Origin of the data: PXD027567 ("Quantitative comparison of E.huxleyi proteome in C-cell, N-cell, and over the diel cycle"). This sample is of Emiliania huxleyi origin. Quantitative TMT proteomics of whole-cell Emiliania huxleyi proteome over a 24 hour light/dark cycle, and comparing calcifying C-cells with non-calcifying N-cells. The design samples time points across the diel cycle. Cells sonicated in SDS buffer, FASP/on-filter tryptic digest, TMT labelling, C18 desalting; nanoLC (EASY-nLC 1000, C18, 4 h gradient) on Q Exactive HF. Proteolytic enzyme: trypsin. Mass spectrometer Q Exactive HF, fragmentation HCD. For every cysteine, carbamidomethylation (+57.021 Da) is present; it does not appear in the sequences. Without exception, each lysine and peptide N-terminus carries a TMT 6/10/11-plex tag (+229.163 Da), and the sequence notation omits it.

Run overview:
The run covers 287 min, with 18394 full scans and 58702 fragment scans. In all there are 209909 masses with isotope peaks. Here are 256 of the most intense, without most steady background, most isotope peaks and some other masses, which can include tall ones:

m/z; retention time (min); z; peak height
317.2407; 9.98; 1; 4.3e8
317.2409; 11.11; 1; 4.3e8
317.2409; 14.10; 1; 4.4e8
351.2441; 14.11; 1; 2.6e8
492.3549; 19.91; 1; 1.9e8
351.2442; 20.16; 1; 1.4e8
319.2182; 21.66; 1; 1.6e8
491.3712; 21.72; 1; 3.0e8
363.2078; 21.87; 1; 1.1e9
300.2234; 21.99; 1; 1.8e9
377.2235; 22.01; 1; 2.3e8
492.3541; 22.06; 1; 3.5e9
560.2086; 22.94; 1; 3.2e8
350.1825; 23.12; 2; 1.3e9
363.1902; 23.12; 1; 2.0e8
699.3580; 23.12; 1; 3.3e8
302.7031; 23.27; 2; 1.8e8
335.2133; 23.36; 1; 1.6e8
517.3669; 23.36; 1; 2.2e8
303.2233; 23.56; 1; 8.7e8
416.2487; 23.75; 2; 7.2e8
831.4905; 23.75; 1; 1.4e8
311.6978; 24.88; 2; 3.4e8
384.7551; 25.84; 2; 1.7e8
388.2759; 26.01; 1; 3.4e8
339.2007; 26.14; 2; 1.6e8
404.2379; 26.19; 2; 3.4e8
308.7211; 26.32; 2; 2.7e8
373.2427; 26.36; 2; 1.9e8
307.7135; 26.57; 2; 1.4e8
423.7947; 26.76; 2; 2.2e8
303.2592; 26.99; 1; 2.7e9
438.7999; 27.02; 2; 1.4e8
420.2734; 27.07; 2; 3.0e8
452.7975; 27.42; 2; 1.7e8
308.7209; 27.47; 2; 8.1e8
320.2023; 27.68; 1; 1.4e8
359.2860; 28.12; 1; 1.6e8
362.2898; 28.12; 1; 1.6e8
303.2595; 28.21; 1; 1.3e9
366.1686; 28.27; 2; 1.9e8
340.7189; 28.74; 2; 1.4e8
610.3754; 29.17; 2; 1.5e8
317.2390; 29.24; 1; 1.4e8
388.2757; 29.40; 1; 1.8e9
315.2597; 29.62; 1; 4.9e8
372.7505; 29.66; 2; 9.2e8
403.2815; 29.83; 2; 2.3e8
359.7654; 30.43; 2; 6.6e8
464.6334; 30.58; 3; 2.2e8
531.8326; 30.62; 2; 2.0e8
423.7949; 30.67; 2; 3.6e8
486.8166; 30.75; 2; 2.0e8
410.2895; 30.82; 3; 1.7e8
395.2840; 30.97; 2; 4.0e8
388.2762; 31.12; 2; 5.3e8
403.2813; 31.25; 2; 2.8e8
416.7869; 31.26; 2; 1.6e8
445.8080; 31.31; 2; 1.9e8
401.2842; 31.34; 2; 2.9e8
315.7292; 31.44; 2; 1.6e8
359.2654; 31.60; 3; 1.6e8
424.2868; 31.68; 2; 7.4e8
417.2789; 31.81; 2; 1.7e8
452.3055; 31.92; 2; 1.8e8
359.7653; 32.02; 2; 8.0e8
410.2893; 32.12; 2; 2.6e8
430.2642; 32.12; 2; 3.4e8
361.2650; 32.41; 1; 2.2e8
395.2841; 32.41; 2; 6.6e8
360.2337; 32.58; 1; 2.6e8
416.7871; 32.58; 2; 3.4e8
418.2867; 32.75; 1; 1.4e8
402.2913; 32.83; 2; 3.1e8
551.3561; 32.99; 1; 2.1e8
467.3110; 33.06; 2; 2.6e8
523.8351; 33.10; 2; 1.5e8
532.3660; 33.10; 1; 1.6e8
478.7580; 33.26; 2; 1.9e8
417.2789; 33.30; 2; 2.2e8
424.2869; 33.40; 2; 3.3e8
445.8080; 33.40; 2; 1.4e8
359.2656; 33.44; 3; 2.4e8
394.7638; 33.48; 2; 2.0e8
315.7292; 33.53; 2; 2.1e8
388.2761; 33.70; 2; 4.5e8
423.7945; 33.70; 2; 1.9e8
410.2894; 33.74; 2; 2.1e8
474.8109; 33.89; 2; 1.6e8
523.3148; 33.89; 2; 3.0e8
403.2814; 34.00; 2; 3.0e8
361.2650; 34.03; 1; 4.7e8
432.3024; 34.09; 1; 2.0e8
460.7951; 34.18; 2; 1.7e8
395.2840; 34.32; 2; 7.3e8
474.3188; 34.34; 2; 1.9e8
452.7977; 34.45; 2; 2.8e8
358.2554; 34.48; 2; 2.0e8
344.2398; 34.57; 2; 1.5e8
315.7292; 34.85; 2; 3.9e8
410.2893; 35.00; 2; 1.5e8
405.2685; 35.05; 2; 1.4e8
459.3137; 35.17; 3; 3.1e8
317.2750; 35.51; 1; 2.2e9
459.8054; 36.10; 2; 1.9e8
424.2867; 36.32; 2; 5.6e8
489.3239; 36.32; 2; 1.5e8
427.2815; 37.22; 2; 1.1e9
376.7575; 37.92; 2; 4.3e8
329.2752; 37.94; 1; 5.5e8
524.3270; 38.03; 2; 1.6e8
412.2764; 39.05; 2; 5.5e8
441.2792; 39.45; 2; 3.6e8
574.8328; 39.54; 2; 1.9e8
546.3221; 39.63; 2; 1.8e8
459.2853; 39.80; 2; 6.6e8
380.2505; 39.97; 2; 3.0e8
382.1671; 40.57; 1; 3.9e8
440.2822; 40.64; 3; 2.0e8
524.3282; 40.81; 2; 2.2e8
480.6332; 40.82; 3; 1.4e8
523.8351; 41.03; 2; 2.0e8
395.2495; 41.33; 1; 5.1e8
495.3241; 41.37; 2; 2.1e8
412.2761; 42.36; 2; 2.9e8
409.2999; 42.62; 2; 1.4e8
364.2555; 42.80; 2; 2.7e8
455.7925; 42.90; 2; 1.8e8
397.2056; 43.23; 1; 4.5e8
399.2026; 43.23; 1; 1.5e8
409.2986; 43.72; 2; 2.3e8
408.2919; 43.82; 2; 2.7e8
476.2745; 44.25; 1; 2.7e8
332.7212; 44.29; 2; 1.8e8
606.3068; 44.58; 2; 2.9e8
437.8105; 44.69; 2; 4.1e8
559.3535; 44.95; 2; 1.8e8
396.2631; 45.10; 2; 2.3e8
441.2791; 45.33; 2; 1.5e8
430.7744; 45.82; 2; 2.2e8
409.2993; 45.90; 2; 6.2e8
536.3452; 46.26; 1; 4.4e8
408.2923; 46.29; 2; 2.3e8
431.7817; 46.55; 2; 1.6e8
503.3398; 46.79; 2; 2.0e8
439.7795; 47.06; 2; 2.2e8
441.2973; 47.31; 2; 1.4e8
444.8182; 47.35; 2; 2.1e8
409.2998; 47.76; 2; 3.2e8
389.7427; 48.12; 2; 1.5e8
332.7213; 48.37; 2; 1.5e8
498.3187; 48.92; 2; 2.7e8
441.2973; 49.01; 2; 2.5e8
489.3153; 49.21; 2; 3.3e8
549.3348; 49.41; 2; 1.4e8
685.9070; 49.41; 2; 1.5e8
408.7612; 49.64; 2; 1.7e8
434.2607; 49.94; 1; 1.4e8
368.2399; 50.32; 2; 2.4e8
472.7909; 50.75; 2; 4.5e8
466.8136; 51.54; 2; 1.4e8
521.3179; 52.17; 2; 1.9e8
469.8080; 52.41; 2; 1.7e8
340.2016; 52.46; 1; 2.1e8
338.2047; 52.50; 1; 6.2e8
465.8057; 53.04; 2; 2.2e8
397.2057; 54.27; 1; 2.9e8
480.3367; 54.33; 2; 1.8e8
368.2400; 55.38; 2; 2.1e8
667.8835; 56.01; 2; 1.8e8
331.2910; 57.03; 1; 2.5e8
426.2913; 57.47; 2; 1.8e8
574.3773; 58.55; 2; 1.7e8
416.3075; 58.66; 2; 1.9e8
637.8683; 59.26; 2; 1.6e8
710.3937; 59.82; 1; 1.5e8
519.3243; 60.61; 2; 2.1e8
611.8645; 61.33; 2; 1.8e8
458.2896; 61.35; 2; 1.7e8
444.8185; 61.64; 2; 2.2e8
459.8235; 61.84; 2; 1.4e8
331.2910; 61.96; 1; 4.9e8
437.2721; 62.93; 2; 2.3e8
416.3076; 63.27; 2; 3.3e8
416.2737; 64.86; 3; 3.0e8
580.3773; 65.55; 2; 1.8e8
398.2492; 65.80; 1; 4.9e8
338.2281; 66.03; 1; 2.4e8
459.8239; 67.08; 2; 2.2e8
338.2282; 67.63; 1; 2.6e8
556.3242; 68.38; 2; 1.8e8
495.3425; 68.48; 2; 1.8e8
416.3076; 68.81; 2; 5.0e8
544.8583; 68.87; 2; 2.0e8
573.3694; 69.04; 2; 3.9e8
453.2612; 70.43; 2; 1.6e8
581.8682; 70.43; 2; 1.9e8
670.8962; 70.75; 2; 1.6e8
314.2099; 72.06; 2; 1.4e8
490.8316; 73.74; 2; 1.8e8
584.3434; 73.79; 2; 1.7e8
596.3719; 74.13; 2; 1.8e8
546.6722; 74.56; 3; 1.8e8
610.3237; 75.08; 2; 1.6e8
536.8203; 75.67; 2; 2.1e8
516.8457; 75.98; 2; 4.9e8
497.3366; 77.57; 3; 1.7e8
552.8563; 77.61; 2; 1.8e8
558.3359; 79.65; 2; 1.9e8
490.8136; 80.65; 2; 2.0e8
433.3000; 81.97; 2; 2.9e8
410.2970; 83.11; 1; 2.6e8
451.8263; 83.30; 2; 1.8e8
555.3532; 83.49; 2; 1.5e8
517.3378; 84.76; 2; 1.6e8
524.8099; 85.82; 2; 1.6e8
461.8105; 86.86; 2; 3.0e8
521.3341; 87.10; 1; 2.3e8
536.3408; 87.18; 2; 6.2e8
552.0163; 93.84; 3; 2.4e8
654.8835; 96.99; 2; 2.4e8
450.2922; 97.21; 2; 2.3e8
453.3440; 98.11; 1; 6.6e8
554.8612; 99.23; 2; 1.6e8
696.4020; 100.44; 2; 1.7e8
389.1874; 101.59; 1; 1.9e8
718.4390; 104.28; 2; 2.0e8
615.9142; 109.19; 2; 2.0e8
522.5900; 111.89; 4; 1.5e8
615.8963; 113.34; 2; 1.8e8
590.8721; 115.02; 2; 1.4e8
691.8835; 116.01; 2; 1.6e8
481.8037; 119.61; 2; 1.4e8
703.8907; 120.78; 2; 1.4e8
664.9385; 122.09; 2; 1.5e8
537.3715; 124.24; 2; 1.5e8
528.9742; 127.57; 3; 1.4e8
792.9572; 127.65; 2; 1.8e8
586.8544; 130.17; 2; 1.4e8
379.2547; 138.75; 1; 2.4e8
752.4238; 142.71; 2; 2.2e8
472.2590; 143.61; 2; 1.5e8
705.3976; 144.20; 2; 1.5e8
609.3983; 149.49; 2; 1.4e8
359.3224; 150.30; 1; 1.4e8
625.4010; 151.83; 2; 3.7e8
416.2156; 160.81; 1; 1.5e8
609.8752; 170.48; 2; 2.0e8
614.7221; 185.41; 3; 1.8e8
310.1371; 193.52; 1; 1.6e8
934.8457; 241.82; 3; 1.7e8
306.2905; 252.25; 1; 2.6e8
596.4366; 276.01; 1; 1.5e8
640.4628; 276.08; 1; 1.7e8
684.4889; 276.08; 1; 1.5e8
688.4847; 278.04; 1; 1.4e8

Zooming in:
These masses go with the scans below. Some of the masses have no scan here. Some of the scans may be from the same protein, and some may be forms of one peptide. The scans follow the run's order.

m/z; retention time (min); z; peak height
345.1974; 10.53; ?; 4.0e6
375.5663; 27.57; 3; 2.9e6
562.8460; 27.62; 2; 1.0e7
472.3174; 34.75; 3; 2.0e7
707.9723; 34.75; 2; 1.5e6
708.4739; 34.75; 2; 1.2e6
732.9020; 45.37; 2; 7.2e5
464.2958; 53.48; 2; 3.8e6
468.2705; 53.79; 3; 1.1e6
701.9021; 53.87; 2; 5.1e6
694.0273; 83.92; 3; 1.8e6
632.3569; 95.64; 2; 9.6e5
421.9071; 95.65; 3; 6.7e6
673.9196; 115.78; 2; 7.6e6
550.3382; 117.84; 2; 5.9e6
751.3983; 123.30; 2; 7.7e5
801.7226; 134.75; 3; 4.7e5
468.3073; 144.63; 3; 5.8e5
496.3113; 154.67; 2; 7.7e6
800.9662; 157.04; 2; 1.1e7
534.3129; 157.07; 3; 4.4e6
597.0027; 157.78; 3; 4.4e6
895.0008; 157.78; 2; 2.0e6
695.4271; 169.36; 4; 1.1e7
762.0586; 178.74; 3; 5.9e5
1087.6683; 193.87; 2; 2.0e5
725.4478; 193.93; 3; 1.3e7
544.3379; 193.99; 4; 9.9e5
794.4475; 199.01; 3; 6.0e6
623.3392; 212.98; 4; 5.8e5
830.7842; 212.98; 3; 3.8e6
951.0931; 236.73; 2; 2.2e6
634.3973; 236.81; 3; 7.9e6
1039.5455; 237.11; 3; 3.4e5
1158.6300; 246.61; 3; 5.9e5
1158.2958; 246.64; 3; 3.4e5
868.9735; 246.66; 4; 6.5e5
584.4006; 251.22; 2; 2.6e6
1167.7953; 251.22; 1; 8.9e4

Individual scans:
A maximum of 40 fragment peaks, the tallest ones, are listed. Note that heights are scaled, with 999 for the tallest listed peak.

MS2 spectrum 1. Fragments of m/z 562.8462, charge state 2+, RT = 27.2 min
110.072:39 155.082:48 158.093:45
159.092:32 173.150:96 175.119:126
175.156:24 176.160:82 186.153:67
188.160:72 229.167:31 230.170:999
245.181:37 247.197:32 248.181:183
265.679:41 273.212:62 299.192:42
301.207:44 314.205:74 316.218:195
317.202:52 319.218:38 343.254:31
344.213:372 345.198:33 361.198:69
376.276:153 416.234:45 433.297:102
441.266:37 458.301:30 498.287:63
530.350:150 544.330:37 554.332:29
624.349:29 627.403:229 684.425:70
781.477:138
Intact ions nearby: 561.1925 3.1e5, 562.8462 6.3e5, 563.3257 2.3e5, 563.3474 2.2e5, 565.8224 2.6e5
Peptide matches:
  NPGPPGK (99%)
Assignments: 376.276 [y1], 433.297 [y2], 530.350 [y3], 627.403 [y4], 314.205 [y4²⁺], 684.425 [y5], 781.477 [y6], 344.213 [b1], 441.266 [b2], 498.287 [b3], 316.218 [a1], 554.332 [precursor-NH3²⁺], 230.170 [intact tag]

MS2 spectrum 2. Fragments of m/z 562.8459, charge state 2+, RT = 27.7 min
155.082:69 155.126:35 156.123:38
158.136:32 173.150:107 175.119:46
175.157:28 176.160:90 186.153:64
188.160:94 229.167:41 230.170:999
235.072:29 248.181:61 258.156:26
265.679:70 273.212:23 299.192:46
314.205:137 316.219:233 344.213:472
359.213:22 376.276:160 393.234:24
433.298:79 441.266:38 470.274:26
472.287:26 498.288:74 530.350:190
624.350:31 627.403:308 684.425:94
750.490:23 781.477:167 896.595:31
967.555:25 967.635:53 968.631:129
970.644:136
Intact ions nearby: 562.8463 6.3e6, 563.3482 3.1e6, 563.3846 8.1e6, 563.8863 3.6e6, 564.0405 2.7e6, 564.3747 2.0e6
The same precursor as scan 1. The peaks in common include that scan's b3, y1, y2, y3, y4, y4²⁺, y5 and y6.
Peptide matches:
  NPGPPGK (99%)
Assignments: 376.276 [y1], 433.298 [y2], 530.350 [y3], 627.403 [y4], 314.205 [y4²⁺], 684.425 [y5], 781.477 [y6], 344.213 [b1], 441.266 [b2], 498.288 [b3], 316.219 [a1], 155.082 [internal-PG], 230.170 [intact tag]

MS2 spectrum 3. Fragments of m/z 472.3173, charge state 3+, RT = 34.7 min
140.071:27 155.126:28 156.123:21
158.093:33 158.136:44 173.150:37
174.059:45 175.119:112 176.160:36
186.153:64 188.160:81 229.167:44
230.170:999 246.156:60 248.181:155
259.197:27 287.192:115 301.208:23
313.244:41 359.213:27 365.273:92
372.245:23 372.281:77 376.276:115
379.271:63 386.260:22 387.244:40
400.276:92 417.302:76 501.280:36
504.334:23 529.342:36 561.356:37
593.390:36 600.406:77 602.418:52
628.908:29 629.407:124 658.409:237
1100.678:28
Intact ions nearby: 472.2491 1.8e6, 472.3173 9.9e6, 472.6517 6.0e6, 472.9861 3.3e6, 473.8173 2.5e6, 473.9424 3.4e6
Peptide matches:
  GLKPGQK (99%)
Assignments: 376.276 [y1], 504.334 [y2], 561.356 [y3], 658.409 [y4], 287.192 [b1], 400.276 [b2], 379.271 [b3²⁺], 259.197 [a1], 372.281 [a2], 230.170 [intact tag]

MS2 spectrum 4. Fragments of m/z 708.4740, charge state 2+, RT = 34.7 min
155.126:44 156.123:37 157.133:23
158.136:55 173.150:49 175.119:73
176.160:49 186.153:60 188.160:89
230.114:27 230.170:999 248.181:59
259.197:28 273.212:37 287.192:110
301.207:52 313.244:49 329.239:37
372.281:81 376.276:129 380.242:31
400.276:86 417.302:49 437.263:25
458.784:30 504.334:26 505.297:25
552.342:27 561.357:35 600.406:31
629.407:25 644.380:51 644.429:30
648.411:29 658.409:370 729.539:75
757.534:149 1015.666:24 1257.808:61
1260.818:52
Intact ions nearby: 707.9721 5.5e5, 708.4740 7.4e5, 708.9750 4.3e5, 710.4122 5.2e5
Peptide matches:
  GLKPGQK as its M+1 isotope (99%)
Assignments: 376.276 [y1], 504.334 [y2], 561.357 [y3], 658.409 [y4], 1015.666 [y5], 287.192 [b1], 400.276 [b2], 757.534 [b3], 259.197 [a1], 372.281 [a2], 729.539 [a3], 230.170 [intact tag]

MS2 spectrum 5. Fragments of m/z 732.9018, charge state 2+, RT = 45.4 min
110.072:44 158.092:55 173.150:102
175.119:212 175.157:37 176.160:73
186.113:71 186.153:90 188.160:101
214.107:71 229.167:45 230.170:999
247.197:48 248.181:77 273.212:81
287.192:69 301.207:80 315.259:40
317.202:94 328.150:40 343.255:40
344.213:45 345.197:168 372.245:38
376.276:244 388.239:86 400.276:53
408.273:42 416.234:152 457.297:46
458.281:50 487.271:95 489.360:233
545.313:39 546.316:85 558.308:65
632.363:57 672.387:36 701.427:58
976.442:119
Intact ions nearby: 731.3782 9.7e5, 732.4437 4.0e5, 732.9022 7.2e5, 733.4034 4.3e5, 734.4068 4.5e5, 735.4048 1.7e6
Peptide matches:
  GEAASESDLK (99%)
Assignments: 376.276 [y1], 489.360 [y2], 287.192 [b1], 416.234 [b2], 487.271 [b3], 558.308 [b4], 976.442 [b8], 388.239 [a2], 230.170 [intact tag]

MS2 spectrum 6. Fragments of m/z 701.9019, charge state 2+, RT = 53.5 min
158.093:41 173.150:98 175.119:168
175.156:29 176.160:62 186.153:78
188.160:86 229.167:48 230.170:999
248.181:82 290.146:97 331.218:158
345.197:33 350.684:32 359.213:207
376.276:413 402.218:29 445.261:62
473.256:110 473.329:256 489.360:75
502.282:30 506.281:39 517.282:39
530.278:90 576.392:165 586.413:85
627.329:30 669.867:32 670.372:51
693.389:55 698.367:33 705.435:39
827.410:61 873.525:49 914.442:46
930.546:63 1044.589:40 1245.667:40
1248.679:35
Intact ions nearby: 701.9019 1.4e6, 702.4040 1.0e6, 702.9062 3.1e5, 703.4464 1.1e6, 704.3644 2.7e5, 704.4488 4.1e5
Peptide matches:
  ENGPAESLK (99%)
Assignments: 376.276 [y1], 489.360 [y2], 576.392 [y3], 705.435 [y4], 873.525 [y6], 930.546 [y7], 1044.589 [y8], 359.213 [b1], 473.256 [b2], 530.278 [b3], 627.329 [b4], 698.367 [b5], 827.410 [b6], 914.442 [b7], 331.218 [a1], 445.261 [a2], 502.282 [a3], 670.372 [a5], 693.389 [precursor-NH3²⁺], 230.170 [intact tag]

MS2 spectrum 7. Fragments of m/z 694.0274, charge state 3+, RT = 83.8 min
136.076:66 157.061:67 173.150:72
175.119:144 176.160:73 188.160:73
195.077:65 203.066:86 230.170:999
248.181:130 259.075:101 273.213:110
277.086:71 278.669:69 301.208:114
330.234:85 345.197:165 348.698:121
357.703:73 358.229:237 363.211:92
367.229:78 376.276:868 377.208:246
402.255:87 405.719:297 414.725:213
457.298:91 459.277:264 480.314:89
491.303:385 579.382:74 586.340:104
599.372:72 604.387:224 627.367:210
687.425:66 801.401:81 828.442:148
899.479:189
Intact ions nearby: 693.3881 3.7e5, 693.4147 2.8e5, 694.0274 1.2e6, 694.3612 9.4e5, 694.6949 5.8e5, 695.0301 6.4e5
Peptide matches:
  ATGPASGGAVSDEM[+15.9949]LDK (99%)
Assignments: 376.276 [y1], 491.303 [y2], 604.387 [y3], 301.208 [b1], 402.255 [b2], 459.277 [b3], 627.367 [b5], 828.442 [b8], 899.479 [b9], 687.425 [y4-CH4SO], 273.213 [a1], 599.372 [a5], 230.170 [intact tag]

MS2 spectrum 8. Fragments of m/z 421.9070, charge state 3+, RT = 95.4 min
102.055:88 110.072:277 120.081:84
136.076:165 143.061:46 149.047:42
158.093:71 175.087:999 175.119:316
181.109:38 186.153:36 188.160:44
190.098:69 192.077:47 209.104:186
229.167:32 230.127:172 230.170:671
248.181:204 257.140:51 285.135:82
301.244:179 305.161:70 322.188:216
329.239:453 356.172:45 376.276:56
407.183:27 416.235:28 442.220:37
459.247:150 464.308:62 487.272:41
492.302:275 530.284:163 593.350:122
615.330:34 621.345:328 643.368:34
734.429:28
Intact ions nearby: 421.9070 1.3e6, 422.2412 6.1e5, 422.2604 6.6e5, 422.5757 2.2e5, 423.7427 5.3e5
Peptide matches:
  VYEIAHFR (99%)
Assignments: 175.119 [y1], 322.188 [y2], 459.247 [y3], 230.127 [y3²⁺], 530.284 [y4], 643.368 [y5], 329.239 [b1], 492.302 [b2], 621.345 [b3], 734.429 [b4], 158.093 [y1-NH3], 305.161 [y2-NH3], 442.220 [y3-NH3], 301.244 [a1], 464.308 [a2], 593.350 [a3], 416.235 [precursor-NH3³⁺], 181.109 [internal-AH-CO], 209.104 [internal-AH], 257.140 [internal-HF-CO], 285.135 [internal-HF], 356.172 [internal-AHF], 102.055 [imm E], 110.072 [imm H], 120.081 [imm F], 136.076 [imm Y], 230.170 [intact tag]

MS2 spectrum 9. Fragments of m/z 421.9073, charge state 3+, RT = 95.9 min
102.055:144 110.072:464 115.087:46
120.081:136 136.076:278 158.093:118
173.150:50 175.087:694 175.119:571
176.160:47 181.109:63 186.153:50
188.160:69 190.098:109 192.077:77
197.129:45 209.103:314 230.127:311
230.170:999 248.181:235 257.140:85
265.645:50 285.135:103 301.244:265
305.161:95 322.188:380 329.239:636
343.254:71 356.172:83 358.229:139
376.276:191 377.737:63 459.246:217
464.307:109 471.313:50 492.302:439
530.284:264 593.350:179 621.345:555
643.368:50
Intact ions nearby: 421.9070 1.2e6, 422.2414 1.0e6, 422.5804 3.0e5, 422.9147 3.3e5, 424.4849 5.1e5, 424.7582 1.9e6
The same precursor as scan 8. Recurring here: scan 8's b2, b3, y1, y2, y3, y3²⁺, y4 and y5.
Peptide matches:
  VYEIAHFR (99%)
Assignments: 175.119 [y1], 322.188 [y2], 459.246 [y3], 230.127 [y3²⁺], 530.284 [y4], 265.645 [y4²⁺], 643.368 [y5], 329.239 [b1], 492.302 [b2], 621.345 [b3], 158.093 [y1-NH3], 305.161 [y2-NH3], 301.244 [a1], 464.307 [a2], 593.350 [a3], 181.109 [internal-AH-CO], 209.103 [internal-AH], 257.140 [internal-HF-CO], 285.135 [internal-HF], 356.172 [internal-AHF], 102.055 [imm E], 110.072 [imm H], 120.081 [imm F], 136.076 [imm Y], 230.170 [intact tag]

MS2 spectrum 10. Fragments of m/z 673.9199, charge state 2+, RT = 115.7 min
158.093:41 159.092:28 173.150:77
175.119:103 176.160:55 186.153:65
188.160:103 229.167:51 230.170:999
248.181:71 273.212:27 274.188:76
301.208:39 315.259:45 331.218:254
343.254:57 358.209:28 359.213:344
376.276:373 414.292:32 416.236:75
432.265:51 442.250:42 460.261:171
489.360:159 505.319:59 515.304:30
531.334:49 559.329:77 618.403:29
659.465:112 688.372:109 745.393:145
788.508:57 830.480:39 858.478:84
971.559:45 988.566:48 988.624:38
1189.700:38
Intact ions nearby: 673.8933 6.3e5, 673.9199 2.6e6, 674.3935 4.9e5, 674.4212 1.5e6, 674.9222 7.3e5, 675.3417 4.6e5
Peptide matches:
  ETVEGIIK (99%)
Assignments: 376.276 [y1], 489.360 [y2], 659.465 [y4], 788.508 [y5], 988.624 [y7], 359.213 [b1], 460.261 [b2], 559.329 [b3], 688.372 [b4], 745.393 [b5], 858.478 [b6], 971.559 [b7], 442.250 [b2-H2O], 331.218 [a1], 432.265 [a2], 531.334 [a3], 830.480 [a6], 230.170 [intact tag]

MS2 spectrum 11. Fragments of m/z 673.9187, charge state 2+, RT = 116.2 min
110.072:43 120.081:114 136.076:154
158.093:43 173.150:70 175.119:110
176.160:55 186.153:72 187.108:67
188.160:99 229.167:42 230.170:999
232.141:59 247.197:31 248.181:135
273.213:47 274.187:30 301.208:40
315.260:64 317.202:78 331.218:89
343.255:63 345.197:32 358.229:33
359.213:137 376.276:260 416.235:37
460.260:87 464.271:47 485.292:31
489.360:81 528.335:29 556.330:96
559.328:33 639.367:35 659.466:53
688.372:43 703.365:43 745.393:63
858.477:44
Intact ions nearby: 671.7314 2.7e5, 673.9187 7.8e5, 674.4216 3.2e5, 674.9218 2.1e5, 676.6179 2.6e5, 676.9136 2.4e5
Same precursor as scan 10. The peaks in common include that scan's b2, b3, b4, b5, b6, y1, y2 and y4.
Peptide matches:
  ETVEGIIK (99%)
Assignments: 376.276 [y1], 489.360 [y2], 659.466 [y4], 359.213 [b1], 460.260 [b2], 559.328 [b3], 688.372 [b4], 745.393 [b5], 858.477 [b6], 331.218 [a1], 230.170 [intact tag]

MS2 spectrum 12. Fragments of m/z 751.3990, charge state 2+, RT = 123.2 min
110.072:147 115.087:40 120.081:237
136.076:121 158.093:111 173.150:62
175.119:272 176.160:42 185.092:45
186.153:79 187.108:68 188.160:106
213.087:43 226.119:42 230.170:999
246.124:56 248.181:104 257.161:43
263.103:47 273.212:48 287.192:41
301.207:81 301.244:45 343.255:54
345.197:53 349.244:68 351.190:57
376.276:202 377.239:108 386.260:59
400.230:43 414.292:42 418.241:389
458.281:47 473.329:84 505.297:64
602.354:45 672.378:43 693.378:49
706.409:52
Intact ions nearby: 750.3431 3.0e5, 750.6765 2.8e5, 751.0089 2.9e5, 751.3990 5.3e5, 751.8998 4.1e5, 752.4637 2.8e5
Peptide matches:
  FQTSYLDGSVR (99%)
Assignments: 175.119 [y1], 418.241 [y4], 377.239 [b1], 505.297 [b2], 693.378 [b4], 158.093 [y1-NH3], 257.161 [y2-NH3], 400.230 [y4-H2O], 349.244 [a1], 120.081 [imm F], 136.076 [imm Y], 230.170 [intact tag]

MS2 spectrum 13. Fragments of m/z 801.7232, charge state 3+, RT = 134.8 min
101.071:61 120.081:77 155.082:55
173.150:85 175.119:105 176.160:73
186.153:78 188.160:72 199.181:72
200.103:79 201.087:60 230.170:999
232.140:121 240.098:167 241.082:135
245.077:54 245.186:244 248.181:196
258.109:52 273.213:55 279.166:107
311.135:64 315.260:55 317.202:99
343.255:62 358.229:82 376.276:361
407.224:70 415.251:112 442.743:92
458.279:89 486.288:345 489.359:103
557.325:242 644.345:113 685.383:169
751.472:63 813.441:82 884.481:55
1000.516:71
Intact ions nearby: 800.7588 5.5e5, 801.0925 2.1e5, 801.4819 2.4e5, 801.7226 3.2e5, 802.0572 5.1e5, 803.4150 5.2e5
Peptide matches:
  QGAAQQAEEQEGADEGSSGVLI (90%)
Assignments: 245.186 [y2], 358.229 [b1], 415.251 [b2], 486.288 [b3], 557.325 [b4], 685.383 [b5], 813.441 [b6], 884.481 [b7], 200.103 [internal-GAA], 240.098 [internal-EGA-H2O], 258.109 [internal-EGA], 101.071 [imm Q], 230.170 [intact tag]

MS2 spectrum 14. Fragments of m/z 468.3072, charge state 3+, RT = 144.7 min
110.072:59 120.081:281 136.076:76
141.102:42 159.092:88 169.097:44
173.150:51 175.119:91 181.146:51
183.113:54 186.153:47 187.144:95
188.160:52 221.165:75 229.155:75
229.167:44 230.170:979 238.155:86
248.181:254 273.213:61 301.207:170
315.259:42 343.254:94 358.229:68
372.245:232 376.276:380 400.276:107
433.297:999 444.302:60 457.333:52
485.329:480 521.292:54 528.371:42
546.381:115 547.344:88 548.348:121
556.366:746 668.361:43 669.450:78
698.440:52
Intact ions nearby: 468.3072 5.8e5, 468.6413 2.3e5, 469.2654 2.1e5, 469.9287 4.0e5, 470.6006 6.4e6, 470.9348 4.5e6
Peptide matches:
  AALAISTIGK (99%)
Assignments: 376.276 [y1], 433.297 [y2], 546.381 [y3], 301.207 [b1], 372.245 [b2], 485.329 [b3], 556.366 [b4], 669.450 [b5], 528.371 [y3-H2O], 273.213 [a1], 457.333 [a3], 230.170 [intact tag]

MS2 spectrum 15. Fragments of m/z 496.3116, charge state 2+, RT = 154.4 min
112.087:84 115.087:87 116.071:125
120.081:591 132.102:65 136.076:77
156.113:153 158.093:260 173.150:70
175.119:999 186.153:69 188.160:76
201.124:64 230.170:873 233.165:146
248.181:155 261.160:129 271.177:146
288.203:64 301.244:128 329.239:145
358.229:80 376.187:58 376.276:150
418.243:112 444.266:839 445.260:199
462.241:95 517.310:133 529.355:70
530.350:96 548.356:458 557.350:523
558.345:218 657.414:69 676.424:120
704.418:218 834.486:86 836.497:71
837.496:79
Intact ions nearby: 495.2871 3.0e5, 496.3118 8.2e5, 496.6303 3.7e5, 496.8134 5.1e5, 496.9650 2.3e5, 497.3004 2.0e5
Peptide matches: not identified

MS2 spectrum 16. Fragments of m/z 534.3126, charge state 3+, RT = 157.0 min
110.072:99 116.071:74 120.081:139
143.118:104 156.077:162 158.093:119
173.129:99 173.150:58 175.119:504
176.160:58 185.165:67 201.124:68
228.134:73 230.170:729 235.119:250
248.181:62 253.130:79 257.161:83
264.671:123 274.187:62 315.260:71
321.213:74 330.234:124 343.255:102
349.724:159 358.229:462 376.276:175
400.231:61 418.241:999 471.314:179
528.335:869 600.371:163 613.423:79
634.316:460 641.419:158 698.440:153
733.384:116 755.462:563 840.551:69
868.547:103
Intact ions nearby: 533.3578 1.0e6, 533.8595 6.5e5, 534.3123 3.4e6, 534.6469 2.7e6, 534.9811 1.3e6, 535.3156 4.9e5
Peptide matches:
  QLGLGGLVTDGSVR (99%)
Assignments: 175.119 [y1], 274.187 [y2], 418.241 [y4], 634.316 [y6], 733.384 [y7], 358.229 [b1], 471.314 [b2], 528.335 [b3], 641.419 [b4], 698.440 [b5], 755.462 [b6], 868.547 [b7], 158.093 [y1-NH3], 257.161 [y2-NH3], 400.231 [y4-H2O], 330.234 [a1], 613.423 [a4], 840.551 [a7], 173.129 [internal-VT-CO], 201.124 [internal-VT], 228.134 [internal-GLG], 230.170 [intact tag]

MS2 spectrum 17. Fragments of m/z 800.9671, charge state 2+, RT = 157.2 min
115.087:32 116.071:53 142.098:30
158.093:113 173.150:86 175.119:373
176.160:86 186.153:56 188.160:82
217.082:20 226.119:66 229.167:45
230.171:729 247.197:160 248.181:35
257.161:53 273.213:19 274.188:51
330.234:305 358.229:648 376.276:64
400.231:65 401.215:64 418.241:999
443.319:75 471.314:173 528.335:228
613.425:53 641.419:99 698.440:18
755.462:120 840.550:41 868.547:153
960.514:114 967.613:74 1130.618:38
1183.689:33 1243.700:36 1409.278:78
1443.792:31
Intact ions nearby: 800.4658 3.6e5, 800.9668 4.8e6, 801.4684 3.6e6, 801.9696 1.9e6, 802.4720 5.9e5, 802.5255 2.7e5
Same neutral mass as scan 16, in a different charge state and at about the same time. Shared peaks include scan 16's b3, b4, b5, b6, b7, y1, y2 and y4.
Peptide matches:
  QLGLGGLVTDGSVR (99%)
Assignments: 175.119 [y1], 274.188 [y2], 418.241 [y4], 960.514 [y10], 1130.618 [y12], 1243.700 [y13], 358.229 [b1], 471.314 [b2], 528.335 [b3], 641.419 [b4], 698.440 [b5], 755.462 [b6], 868.547 [b7], 967.613 [b8], 1183.689 [b10], 158.093 [y1-NH3], 257.161 [y2-NH3], 400.231 [y4-H2O], 401.215 [y4-NH3], 330.234 [a1], 443.319 [a2], 613.425 [a4], 840.550 [a7], 217.082 [internal-TD], 230.171 [intact tag]

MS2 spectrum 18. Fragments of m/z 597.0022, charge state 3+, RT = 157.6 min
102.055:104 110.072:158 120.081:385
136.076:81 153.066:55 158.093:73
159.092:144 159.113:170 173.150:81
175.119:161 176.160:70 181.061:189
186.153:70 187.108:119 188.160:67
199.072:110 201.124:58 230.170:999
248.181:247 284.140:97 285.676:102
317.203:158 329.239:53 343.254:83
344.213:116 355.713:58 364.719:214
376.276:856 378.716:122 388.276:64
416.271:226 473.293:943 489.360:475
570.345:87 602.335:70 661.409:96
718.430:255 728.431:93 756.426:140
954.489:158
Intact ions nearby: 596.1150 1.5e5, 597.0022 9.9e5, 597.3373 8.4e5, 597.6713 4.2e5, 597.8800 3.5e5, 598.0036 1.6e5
Peptide matches:
  SVGPWESVGGDIK (99%)
Assignments: 376.276 [y1], 489.360 [y2], 661.409 [y4], 718.430 [y5], 317.203 [b1], 416.271 [b2], 473.293 [b3], 570.345 [b4], 756.426 [b5], 954.489 [b7-H2O], 388.276 [a2], 728.431 [a5], 159.113 [internal-SV-CO], 187.108 [internal-SV], 284.140 [internal-PW], 102.055 [imm E], 159.092 [imm W], 230.170 [intact tag]

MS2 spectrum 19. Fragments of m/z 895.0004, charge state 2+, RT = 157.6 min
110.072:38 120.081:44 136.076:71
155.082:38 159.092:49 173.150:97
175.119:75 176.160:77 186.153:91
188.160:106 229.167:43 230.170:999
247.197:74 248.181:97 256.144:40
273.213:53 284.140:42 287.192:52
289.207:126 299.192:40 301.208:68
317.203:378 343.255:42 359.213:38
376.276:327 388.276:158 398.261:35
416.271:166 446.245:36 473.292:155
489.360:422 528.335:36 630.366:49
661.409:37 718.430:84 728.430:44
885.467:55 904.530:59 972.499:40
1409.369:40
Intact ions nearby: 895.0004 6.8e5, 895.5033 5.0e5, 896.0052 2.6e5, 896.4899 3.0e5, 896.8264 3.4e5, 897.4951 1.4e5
Same neutral mass as scan 18, in a different charge state and at about the same time. Shared peaks include that scan's b1, b2, b3, y1, y2, y4 and y5.
Peptide matches:
  SVGPWESVGGDIK (99%)
Assignments: 376.276 [y1], 489.360 [y2], 661.409 [y4], 718.430 [y5], 904.530 [y7], 317.203 [b1], 416.271 [b2], 473.292 [b3], 885.467 [b6], 972.499 [b7], 398.261 [b2-H2O], 289.207 [a1], 388.276 [a2], 155.082 [internal-GP], 256.144 [internal-PW-CO], 284.140 [internal-PW], 159.092 [imm W], 230.170 [intact tag]

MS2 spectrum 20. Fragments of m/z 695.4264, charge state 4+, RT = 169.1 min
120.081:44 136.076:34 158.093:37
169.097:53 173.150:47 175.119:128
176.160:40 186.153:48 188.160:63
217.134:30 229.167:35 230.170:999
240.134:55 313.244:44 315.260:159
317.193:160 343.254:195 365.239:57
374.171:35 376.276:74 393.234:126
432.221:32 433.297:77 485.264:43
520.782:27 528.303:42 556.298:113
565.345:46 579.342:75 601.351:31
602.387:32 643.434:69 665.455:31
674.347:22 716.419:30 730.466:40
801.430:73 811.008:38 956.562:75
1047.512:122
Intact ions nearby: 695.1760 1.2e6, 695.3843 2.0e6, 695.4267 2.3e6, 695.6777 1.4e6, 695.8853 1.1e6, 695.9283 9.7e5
Peptide matches:
  YYPFKPPIKPESPLGK as its M+1 isotope (99%)
Assignments: 376.276 [y1], 433.297 [y2], 643.434 [y4], 730.466 [y5], 956.562 [y7], 811.008 [y11²⁺], 393.234 [b1], 556.298 [b2], 579.342 [b5²⁺], 365.239 [a1], 528.303 [a2], 602.387 [internal-PFK], 665.455 [internal-KPPI], 120.081 [imm F], 136.076 [imm Y], 230.170 [intact tag]

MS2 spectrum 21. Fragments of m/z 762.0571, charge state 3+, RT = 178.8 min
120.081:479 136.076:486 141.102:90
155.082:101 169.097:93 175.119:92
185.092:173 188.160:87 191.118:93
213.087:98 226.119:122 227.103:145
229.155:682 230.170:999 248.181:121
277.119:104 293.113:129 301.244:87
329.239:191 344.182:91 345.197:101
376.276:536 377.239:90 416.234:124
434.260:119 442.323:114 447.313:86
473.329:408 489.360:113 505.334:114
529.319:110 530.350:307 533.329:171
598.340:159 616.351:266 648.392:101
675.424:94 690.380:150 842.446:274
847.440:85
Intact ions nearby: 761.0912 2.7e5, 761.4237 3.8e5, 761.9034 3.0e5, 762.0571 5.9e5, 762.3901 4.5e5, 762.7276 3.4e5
Peptide matches:
  GEISPEYEAFELCGPK (99%)
Assignments: 376.276 [y1], 473.329 [y2], 530.350 [y3], 690.380 [y4], 416.234 [b2], 529.319 [b3], 616.351 [b4], 842.446 [b6], 598.340 [b4-H2O], 155.082 [internal-GP], 185.092 [internal-SP], 227.103 [internal-PE], 277.119 [internal-FE], 293.113 [internal-EY], 120.081 [imm F], 136.076 [imm Y], 230.170 [intact tag]

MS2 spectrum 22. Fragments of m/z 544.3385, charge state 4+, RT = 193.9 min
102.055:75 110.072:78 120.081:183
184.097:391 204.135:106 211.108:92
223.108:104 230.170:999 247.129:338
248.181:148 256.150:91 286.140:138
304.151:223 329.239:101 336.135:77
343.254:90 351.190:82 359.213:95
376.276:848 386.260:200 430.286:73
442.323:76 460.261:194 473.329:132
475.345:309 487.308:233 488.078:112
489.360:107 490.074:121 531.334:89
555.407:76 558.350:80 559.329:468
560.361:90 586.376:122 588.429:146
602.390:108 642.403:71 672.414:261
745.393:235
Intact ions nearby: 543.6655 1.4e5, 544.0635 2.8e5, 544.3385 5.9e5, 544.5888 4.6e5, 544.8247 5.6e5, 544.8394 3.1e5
Compared with scan 10, the neutral mass is about 827.50 Da heavier. The peaks in common include scan 10's b1, b2, b3, b5 and y1.
Peptide matches:
  ETVEGIIKEELVK (99%)
Assignments: 376.276 [y1], 475.345 [y2], 588.429 [y3], 602.390 [y6²⁺], 359.213 [b1], 460.261 [b2], 559.329 [b3], 745.393 [b5], 531.334 [a3], 286.140 [internal-VEG], 102.055 [imm E], 230.170 [intact tag]

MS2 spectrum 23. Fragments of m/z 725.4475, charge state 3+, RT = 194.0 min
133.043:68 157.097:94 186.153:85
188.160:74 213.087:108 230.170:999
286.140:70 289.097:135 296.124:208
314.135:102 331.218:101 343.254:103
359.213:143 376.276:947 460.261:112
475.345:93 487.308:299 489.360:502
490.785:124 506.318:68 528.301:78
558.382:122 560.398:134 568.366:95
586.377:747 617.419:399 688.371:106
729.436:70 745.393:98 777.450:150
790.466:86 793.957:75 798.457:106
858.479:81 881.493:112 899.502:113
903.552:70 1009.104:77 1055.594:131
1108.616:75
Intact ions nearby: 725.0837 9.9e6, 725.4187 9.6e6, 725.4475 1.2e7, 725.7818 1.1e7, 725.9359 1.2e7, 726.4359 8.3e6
Same neutral mass as scan 22, in a different charge state and at about the same time. Shared peaks include that scan's b1, b2, b5, y1 and y2.
Peptide matches:
  ETVEGIIKEELVK (99%)
Assignments: 376.276 [y1], 475.345 [y2], 359.213 [b1], 460.261 [b2], 688.371 [b4], 745.393 [b5], 858.479 [b6], 729.436 [b9²⁺], 793.957 [b10²⁺], 331.218 [a1], 286.140 [internal-VEG], 230.170 [intact tag]

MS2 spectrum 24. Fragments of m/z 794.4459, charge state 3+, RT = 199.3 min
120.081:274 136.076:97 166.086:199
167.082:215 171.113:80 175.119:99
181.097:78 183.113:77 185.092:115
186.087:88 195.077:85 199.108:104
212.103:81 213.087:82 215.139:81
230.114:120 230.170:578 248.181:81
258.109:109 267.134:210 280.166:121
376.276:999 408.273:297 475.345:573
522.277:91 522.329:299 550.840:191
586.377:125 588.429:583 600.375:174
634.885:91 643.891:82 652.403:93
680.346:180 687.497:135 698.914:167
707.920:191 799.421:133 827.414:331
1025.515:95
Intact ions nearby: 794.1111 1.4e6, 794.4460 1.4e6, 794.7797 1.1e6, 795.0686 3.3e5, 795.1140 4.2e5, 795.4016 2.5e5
Peptide matches:
  YETGFPTPSLADGQVLVK as its M+1 isotope (99%)
Assignments: 376.276 [y1], 475.345 [y2], 588.429 [y3], 687.497 [y4], 522.277 [b2], 680.346 [b4], 827.414 [b5], 1025.515 [b7], 799.421 [a5], 167.082 [internal-PS-H2O], 171.113 [internal-PT-CO], 181.097 [internal-PT-H2O], 185.092 [internal-PS], 186.087 [internal-GQ], 199.108 [internal-PT], 120.081 [imm F], 136.076 [imm Y], 230.170 [intact tag]

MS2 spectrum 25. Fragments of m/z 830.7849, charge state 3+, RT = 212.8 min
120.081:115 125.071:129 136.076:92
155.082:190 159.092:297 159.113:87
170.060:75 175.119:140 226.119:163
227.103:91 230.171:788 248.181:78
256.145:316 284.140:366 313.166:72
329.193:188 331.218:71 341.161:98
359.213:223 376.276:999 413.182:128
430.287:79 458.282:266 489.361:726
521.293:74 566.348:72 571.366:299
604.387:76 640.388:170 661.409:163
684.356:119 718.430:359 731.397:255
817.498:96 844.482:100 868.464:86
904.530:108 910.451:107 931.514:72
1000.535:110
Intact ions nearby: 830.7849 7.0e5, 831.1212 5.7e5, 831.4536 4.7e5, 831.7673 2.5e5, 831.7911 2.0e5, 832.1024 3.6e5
Relative to scan 19, this peptide measures about 701.35 Da heavier. Recurring here: that scan's y1, y2, y4, y5 and y7.
Peptide matches:
  EVLCISSVGPWESVGGDIK (99%)
Assignments: 376.276 [y1], 489.361 [y2], 604.387 [y3], 661.409 [y4], 718.430 [y5], 817.498 [y6], 904.530 [y7], 359.213 [b1], 458.282 [b2], 571.366 [b3], 731.397 [b4], 844.482 [b5], 931.514 [b6], 1000.535 [b7-H2O], 331.218 [a1], 430.287 [a2], 155.082 [internal-GP], 256.145 [internal-PW-CO], 284.140 [internal-PW], 341.161 [internal-GPW], 413.182 [internal-PWE], 159.092 [imm W], 230.171 [intact tag]

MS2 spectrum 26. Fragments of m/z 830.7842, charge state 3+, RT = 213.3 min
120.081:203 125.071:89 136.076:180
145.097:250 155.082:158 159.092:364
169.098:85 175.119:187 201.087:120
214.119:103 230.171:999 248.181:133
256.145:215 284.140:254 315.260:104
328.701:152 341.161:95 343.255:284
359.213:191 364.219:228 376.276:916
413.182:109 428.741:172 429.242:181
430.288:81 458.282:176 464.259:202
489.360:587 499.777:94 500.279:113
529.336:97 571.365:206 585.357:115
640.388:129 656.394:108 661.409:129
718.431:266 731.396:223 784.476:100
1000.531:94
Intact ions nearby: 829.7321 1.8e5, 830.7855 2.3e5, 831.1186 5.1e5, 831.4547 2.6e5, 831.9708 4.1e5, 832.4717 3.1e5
Same precursor as scan 25. The peaks in common include that scan's b1, b2, b3, b4, y1, y2, y4 and y5.
Peptide matches:
  EVLCISSVGPWESVGGDIK (90%)
Assignments: 376.276 [y1], 489.360 [y2], 661.409 [y4], 718.431 [y5], 359.213 [b1], 458.282 [b2], 571.365 [b3], 731.396 [b4], 1000.531 [b7-H2O], 430.288 [a2], 214.119 [internal-VGG], 341.161 [internal-GPW], 413.182 [internal-PWE], 159.092 [imm W], 230.171 [intact tag]

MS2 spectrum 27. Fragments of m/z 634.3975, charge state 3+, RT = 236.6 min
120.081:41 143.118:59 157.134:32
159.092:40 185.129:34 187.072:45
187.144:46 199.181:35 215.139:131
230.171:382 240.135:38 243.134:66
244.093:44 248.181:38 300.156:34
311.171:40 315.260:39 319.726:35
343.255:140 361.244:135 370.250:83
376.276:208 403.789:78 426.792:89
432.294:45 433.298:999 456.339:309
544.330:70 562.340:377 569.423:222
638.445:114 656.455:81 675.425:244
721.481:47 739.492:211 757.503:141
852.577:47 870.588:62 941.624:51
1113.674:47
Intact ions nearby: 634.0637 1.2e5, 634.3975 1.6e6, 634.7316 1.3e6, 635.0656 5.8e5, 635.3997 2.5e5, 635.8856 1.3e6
Peptide matches:
  LIISTLADGILEGK (99%)
Assignments: 376.276 [y1], 433.298 [y2], 562.340 [y3], 675.425 [y4], 343.255 [b1], 456.339 [b2], 569.423 [b3], 656.455 [b4], 757.503 [b5], 870.588 [b6], 941.624 [b7], 1113.674 [b9], 544.330 [y3-H2O], 638.445 [b4-H2O], 739.492 [b5-H2O], 852.577 [b6-H2O], 315.260 [a1], 157.134 [internal-LA-CO], 185.129 [internal-LA], 187.072 [internal-AD], 187.144 [internal-TL-CO], 215.139 [internal-TL], 243.134 [internal-LE], 244.093 [internal-ADG], 300.156 [internal-LAD], 230.171 [intact tag]

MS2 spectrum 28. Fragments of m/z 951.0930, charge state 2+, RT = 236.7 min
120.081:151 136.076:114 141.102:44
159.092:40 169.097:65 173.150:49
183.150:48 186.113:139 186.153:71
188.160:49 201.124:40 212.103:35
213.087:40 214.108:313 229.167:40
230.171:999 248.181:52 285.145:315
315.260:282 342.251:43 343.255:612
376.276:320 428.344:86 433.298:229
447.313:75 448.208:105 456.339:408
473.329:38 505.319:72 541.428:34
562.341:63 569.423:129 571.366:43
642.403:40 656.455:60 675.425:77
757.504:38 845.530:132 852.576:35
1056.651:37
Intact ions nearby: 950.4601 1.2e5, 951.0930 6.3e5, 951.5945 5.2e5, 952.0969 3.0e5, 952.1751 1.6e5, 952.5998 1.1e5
Same neutral mass as scan 27, in a different charge state and at about the same time. The peaks in common include that scan's b2, b3, b4, b5, y1, y2, y3 and y4.
Peptide matches:
  LIISTLADGILEGK (99%)
Assignments: 376.276 [y1], 433.298 [y2], 562.341 [y3], 675.425 [y4], 845.530 [y6], 343.255 [b1], 456.339 [b2], 569.423 [b3], 656.455 [b4], 757.504 [b5], 1056.651 [b8], 852.576 [b6-H2O], 315.260 [a1], 428.344 [a2], 541.428 [a3], 201.124 [internal-IS], 230.171 [intact tag]

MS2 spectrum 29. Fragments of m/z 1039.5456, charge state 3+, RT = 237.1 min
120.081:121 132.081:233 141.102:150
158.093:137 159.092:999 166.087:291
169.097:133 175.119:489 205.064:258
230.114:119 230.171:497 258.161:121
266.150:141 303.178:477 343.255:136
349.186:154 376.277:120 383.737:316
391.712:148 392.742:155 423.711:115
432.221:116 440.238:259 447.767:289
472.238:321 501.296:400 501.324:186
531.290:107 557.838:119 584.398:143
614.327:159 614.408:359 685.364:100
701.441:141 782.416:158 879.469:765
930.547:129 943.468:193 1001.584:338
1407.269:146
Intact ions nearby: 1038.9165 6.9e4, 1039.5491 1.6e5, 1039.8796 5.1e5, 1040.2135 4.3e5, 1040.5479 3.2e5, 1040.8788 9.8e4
Peptide matches:
  LGTLSTQALVDGLWVM[+15.9949]GWPPAM[+15.9949]VEGAR (90%)
Assignments: 175.119 [y1], 303.178 [y3], 432.221 [y4], 531.290 [y5], 266.150 [y5²⁺], 423.711 [y8²⁺], 943.468 [y9], 472.238 [y9²⁺], 343.255 [b1], 501.324 [b3], 614.408 [b4], 701.441 [b5], 930.547 [b7], 1001.584 [b8], 158.093 [y1-NH3], 614.327 [y6-CH4SO], 685.364 [y7-CH4SO], 782.416 [y8-CH4SO], 391.712 [y8-CH4SO²⁺], 879.469 [y9-CH4SO], 440.238 [y9-CH4SO²⁺], 141.102 [internal-PA-CO], 169.097 [internal-PA], 205.064 [internal-M[+15.9949]G], 230.114 [internal-TQ], 159.092 [imm W], 230.171 [intact tag]

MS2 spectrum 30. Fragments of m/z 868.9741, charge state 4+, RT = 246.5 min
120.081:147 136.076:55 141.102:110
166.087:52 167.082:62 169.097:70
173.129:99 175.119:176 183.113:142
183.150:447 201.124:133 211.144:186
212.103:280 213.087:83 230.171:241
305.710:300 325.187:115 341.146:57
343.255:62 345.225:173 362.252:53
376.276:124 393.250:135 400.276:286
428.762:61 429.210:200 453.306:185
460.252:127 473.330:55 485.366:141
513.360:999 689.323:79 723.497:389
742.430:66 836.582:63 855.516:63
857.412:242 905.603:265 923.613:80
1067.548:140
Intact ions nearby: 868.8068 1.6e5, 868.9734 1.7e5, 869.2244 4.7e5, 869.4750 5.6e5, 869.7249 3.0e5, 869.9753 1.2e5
Peptide matches:
  LGIPIISILDTNCDPNLVDIPIPANDDAVR (90%)
Assignments: 175.119 [y1], 345.225 [y3], 460.252 [y4], 689.323 [y6], 857.412 [y8], 429.210 [y8²⁺], 1067.548 [y10], 343.255 [b1], 400.276 [b2], 513.360 [b3], 723.497 [b5], 836.582 [b6], 923.613 [b7], 905.603 [b7-H2O], 485.366 [a3], 141.102 [internal-PA-CO], 169.097 [internal-PA], 173.129 [internal-IS-CO], 183.113 [internal-IS-H2O], 183.150 [internal-IP-CO], 201.124 [internal-IS], 211.144 [internal-IP], 212.103 [internal-PN], 213.087 [internal-DP], 325.187 [internal-PNL], 230.171 [intact tag]

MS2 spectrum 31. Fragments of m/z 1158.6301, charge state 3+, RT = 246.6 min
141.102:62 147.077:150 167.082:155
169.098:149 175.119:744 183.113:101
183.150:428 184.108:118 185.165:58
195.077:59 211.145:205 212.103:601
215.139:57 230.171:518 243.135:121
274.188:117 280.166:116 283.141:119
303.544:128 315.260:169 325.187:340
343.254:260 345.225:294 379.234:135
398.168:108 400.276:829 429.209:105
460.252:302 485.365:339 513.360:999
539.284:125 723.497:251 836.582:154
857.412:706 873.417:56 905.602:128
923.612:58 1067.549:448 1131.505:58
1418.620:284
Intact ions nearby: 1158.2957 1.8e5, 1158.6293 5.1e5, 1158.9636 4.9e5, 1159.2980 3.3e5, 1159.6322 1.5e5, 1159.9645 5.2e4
Peptide matches:
  LGIPIISILDTNCDPNLVDIPIPANDDAVR as its M+1 isotope (90%)
Assignments: 175.119 [y1], 274.188 [y2], 345.225 [y3], 460.252 [y4], 857.412 [y8], 429.209 [y8²⁺], 1067.549 [y10], 343.254 [b1], 400.276 [b2], 513.360 [b3], 723.497 [b5], 836.582 [b6], 923.612 [b7], 905.602 [b7-H2O], 315.260 [a1], 485.365 [a3], 141.102 [internal-PA-CO], 169.098 [internal-PA], 183.150 [internal-IP-CO], 184.108 [internal-PN-CO], 211.145 [internal-IP], 212.103 [internal-PN], 283.141 [internal-PAN], 325.187 [internal-PNL], 379.234 [internal-PIPA], 398.168 [internal-PAND], 539.284 [internal-PNLVD], 230.171 [intact tag]

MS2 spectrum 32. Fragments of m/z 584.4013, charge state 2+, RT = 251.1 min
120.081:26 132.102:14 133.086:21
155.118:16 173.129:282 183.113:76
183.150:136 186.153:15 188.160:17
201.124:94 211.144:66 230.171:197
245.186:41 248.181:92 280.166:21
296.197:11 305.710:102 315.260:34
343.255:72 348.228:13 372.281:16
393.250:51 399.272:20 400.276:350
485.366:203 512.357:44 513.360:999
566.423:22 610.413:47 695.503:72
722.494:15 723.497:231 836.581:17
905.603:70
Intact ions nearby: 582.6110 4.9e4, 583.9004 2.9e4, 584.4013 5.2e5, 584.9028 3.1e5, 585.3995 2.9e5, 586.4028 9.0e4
Compared with scan 30, this peptide measures about 2305.08 Da lighter. Recurring here: scan 30's b1, b2, b3, b5 and b6.
Peptide matches:
  LGIPIISIL (99%)
Assignments: 132.102 [y1], 245.186 [y2], 343.255 [b1], 400.276 [b2], 513.360 [b3], 610.413 [b4], 723.497 [b5], 836.581 [b6], 905.603 [b7-H2O], 315.260 [a1], 372.281 [a2], 485.366 [a3], 695.503 [a5], 173.129 [internal-IS-CO], 183.113 [internal-IS-H2O], 183.150 [internal-IP-CO], 201.124 [internal-IS], 211.144 [internal-IP], 230.171 [intact tag]

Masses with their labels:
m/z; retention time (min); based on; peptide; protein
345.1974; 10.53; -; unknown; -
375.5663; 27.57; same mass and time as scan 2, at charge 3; NPGPPGK; Enoyl reductase (ER) domain-containing protein (A0A7S3T6S6)
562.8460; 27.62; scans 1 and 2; NPGPPGK; Enoyl reductase (ER) domain-containing protein (A0A7S3T6S6)
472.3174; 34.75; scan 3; GLKPGQK; Enoyl reductase (ER) domain-containing protein (A0A7S3T6S6)
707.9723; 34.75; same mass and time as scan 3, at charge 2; GLKPGQK; Enoyl reductase (ER) domain-containing protein (A0A7S3T6S6)
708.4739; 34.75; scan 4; GLKPGQK as its M+1 isotope; Enoyl reductase (ER) domain-containing protein (A0A7S3T6S6)
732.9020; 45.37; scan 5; GEAASESDLK; Plastid lipid-associated protein/fibrillin conserved domain-containing protein (R1CZ80)
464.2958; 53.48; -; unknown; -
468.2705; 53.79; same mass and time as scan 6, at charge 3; ENGPAESLK; Enoyl reductase (ER) domain-containing protein (A0A7S3T6S6)
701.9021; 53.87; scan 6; ENGPAESLK; Enoyl reductase (ER) domain-containing protein (A0A7S3T6S6)
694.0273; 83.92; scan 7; ATGPASGGAVSDEM[+15.9949]LDK; Enoyl reductase (ER) domain-containing protein (A0A7S3T6S6)
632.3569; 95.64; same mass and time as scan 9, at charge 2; VYEIAHFR; Enoyl reductase (ER) domain-containing protein (A0A7S3T6S6)
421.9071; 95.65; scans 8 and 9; VYEIAHFR; Enoyl reductase (ER) domain-containing protein (A0A7S3T6S6)
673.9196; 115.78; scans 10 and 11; ETVEGIIK; Enoyl reductase (ER) domain-containing protein (A0A7S3T6S6)
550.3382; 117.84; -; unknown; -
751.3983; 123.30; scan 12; FQTSYLDGSVR; Plastid lipid-associated protein/fibrillin conserved domain-containing protein (R1CZ80)
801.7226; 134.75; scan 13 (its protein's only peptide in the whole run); QGAAQQAEEQEGADEGSSGVLI; Prefoldin subunit 2 (R1DQK3) (rests on one peptide)
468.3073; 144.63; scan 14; AALAISTIGK; Plastid lipid-associated protein/fibrillin conserved domain-containing protein (R1CZ80)
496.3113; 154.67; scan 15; unknown; -
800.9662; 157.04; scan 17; QLGLGGLVTDGSVR; Enoyl reductase (ER) domain-containing protein (A0A7S3T6S6)
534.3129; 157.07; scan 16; QLGLGGLVTDGSVR; Enoyl reductase (ER) domain-containing protein (A0A7S3T6S6)
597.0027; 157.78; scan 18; SVGPWESVGGDIK; Enoyl reductase (ER) domain-containing protein (A0A7S3T6S6)
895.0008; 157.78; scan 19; SVGPWESVGGDIK; Enoyl reductase (ER) domain-containing protein (A0A7S3T6S6)
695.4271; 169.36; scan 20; YYPFKPPIKPESPLGK as its M+1 isotope; Enoyl reductase (ER) domain-containing protein (A0A7S3T6S6)
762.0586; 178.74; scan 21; GEISPEYEAFELCGPK; Enoyl reductase (ER) domain-containing protein (A0A7S3T6S6)
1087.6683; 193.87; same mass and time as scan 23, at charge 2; ETVEGIIKEELVK; Enoyl reductase (ER) domain-containing protein (A0A7S3T6S6)
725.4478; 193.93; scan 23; ETVEGIIKEELVK; Enoyl reductase (ER) domain-containing protein (A0A7S3T6S6)
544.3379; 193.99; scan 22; ETVEGIIKEELVK; Enoyl reductase (ER) domain-containing protein (A0A7S3T6S6)
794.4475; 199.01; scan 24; YETGFPTPSLADGQVLVK as its M+1 isotope; Enoyl reductase (ER) domain-containing protein (A0A7S3T6S6)
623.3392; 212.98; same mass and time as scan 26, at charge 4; EVLCISSVGPWESVGGDIK; Enoyl reductase (ER) domain-containing protein (A0A7S3T6S6)
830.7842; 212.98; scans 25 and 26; EVLCISSVGPWESVGGDIK; Enoyl reductase (ER) domain-containing protein (A0A7S3T6S6)
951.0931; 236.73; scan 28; LIISTLADGILEGK; rps2
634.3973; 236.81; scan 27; LIISTLADGILEGK; rps2
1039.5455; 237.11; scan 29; LGTLSTQALVDGLWVM[+15.9949]GWPPAM[+15.9949]VEGAR; Enoyl reductase (ER) domain-containing protein (A0A7S3T6S6)
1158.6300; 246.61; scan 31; LGIPIISILDTNCDPNLVDIPIPANDDAVR as its M+1 isotope; rps2
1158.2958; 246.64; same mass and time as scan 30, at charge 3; LGIPIISILDTNCDPNLVDIPIPANDDAVR; rps2
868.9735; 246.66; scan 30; LGIPIISILDTNCDPNLVDIPIPANDDAVR; rps2
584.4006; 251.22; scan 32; LGIPIISIL; rps2
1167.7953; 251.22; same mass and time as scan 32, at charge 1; LGIPIISIL; rps2

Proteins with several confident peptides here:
- Scans 1, 2, 3, 4, 6, 7, 8, 9, 10, 11, 16, 17, 18, 19, 20, 21, 22, 23, 24, 25, 26 and 29: 14 peptides of Enoyl reductase (ER) domain-containing protein (EHUX00137_LOCUS33175, A0A7S3T6S6). These scans cover residues 39-89, 113-147, 153-166, 235-278 and 325-351 of its 654 residues.
- Scans 5, 12 and 14: 3 peptides of Plastid lipid-associated protein/fibrillin conserved domain-containing protein (EMIHUDRAFT_221637, R1CZ80). These scans cover residues 101-110, 179-188 and 297-307 of its 354 residues.
- Scans 27, 28, 30, 31 and 32: 3 peptides of Small ribosomal subunit protein uS2c (rps2, Q4G3A3). These scans cover residues 179-208 and 212-225 of its 229 residues.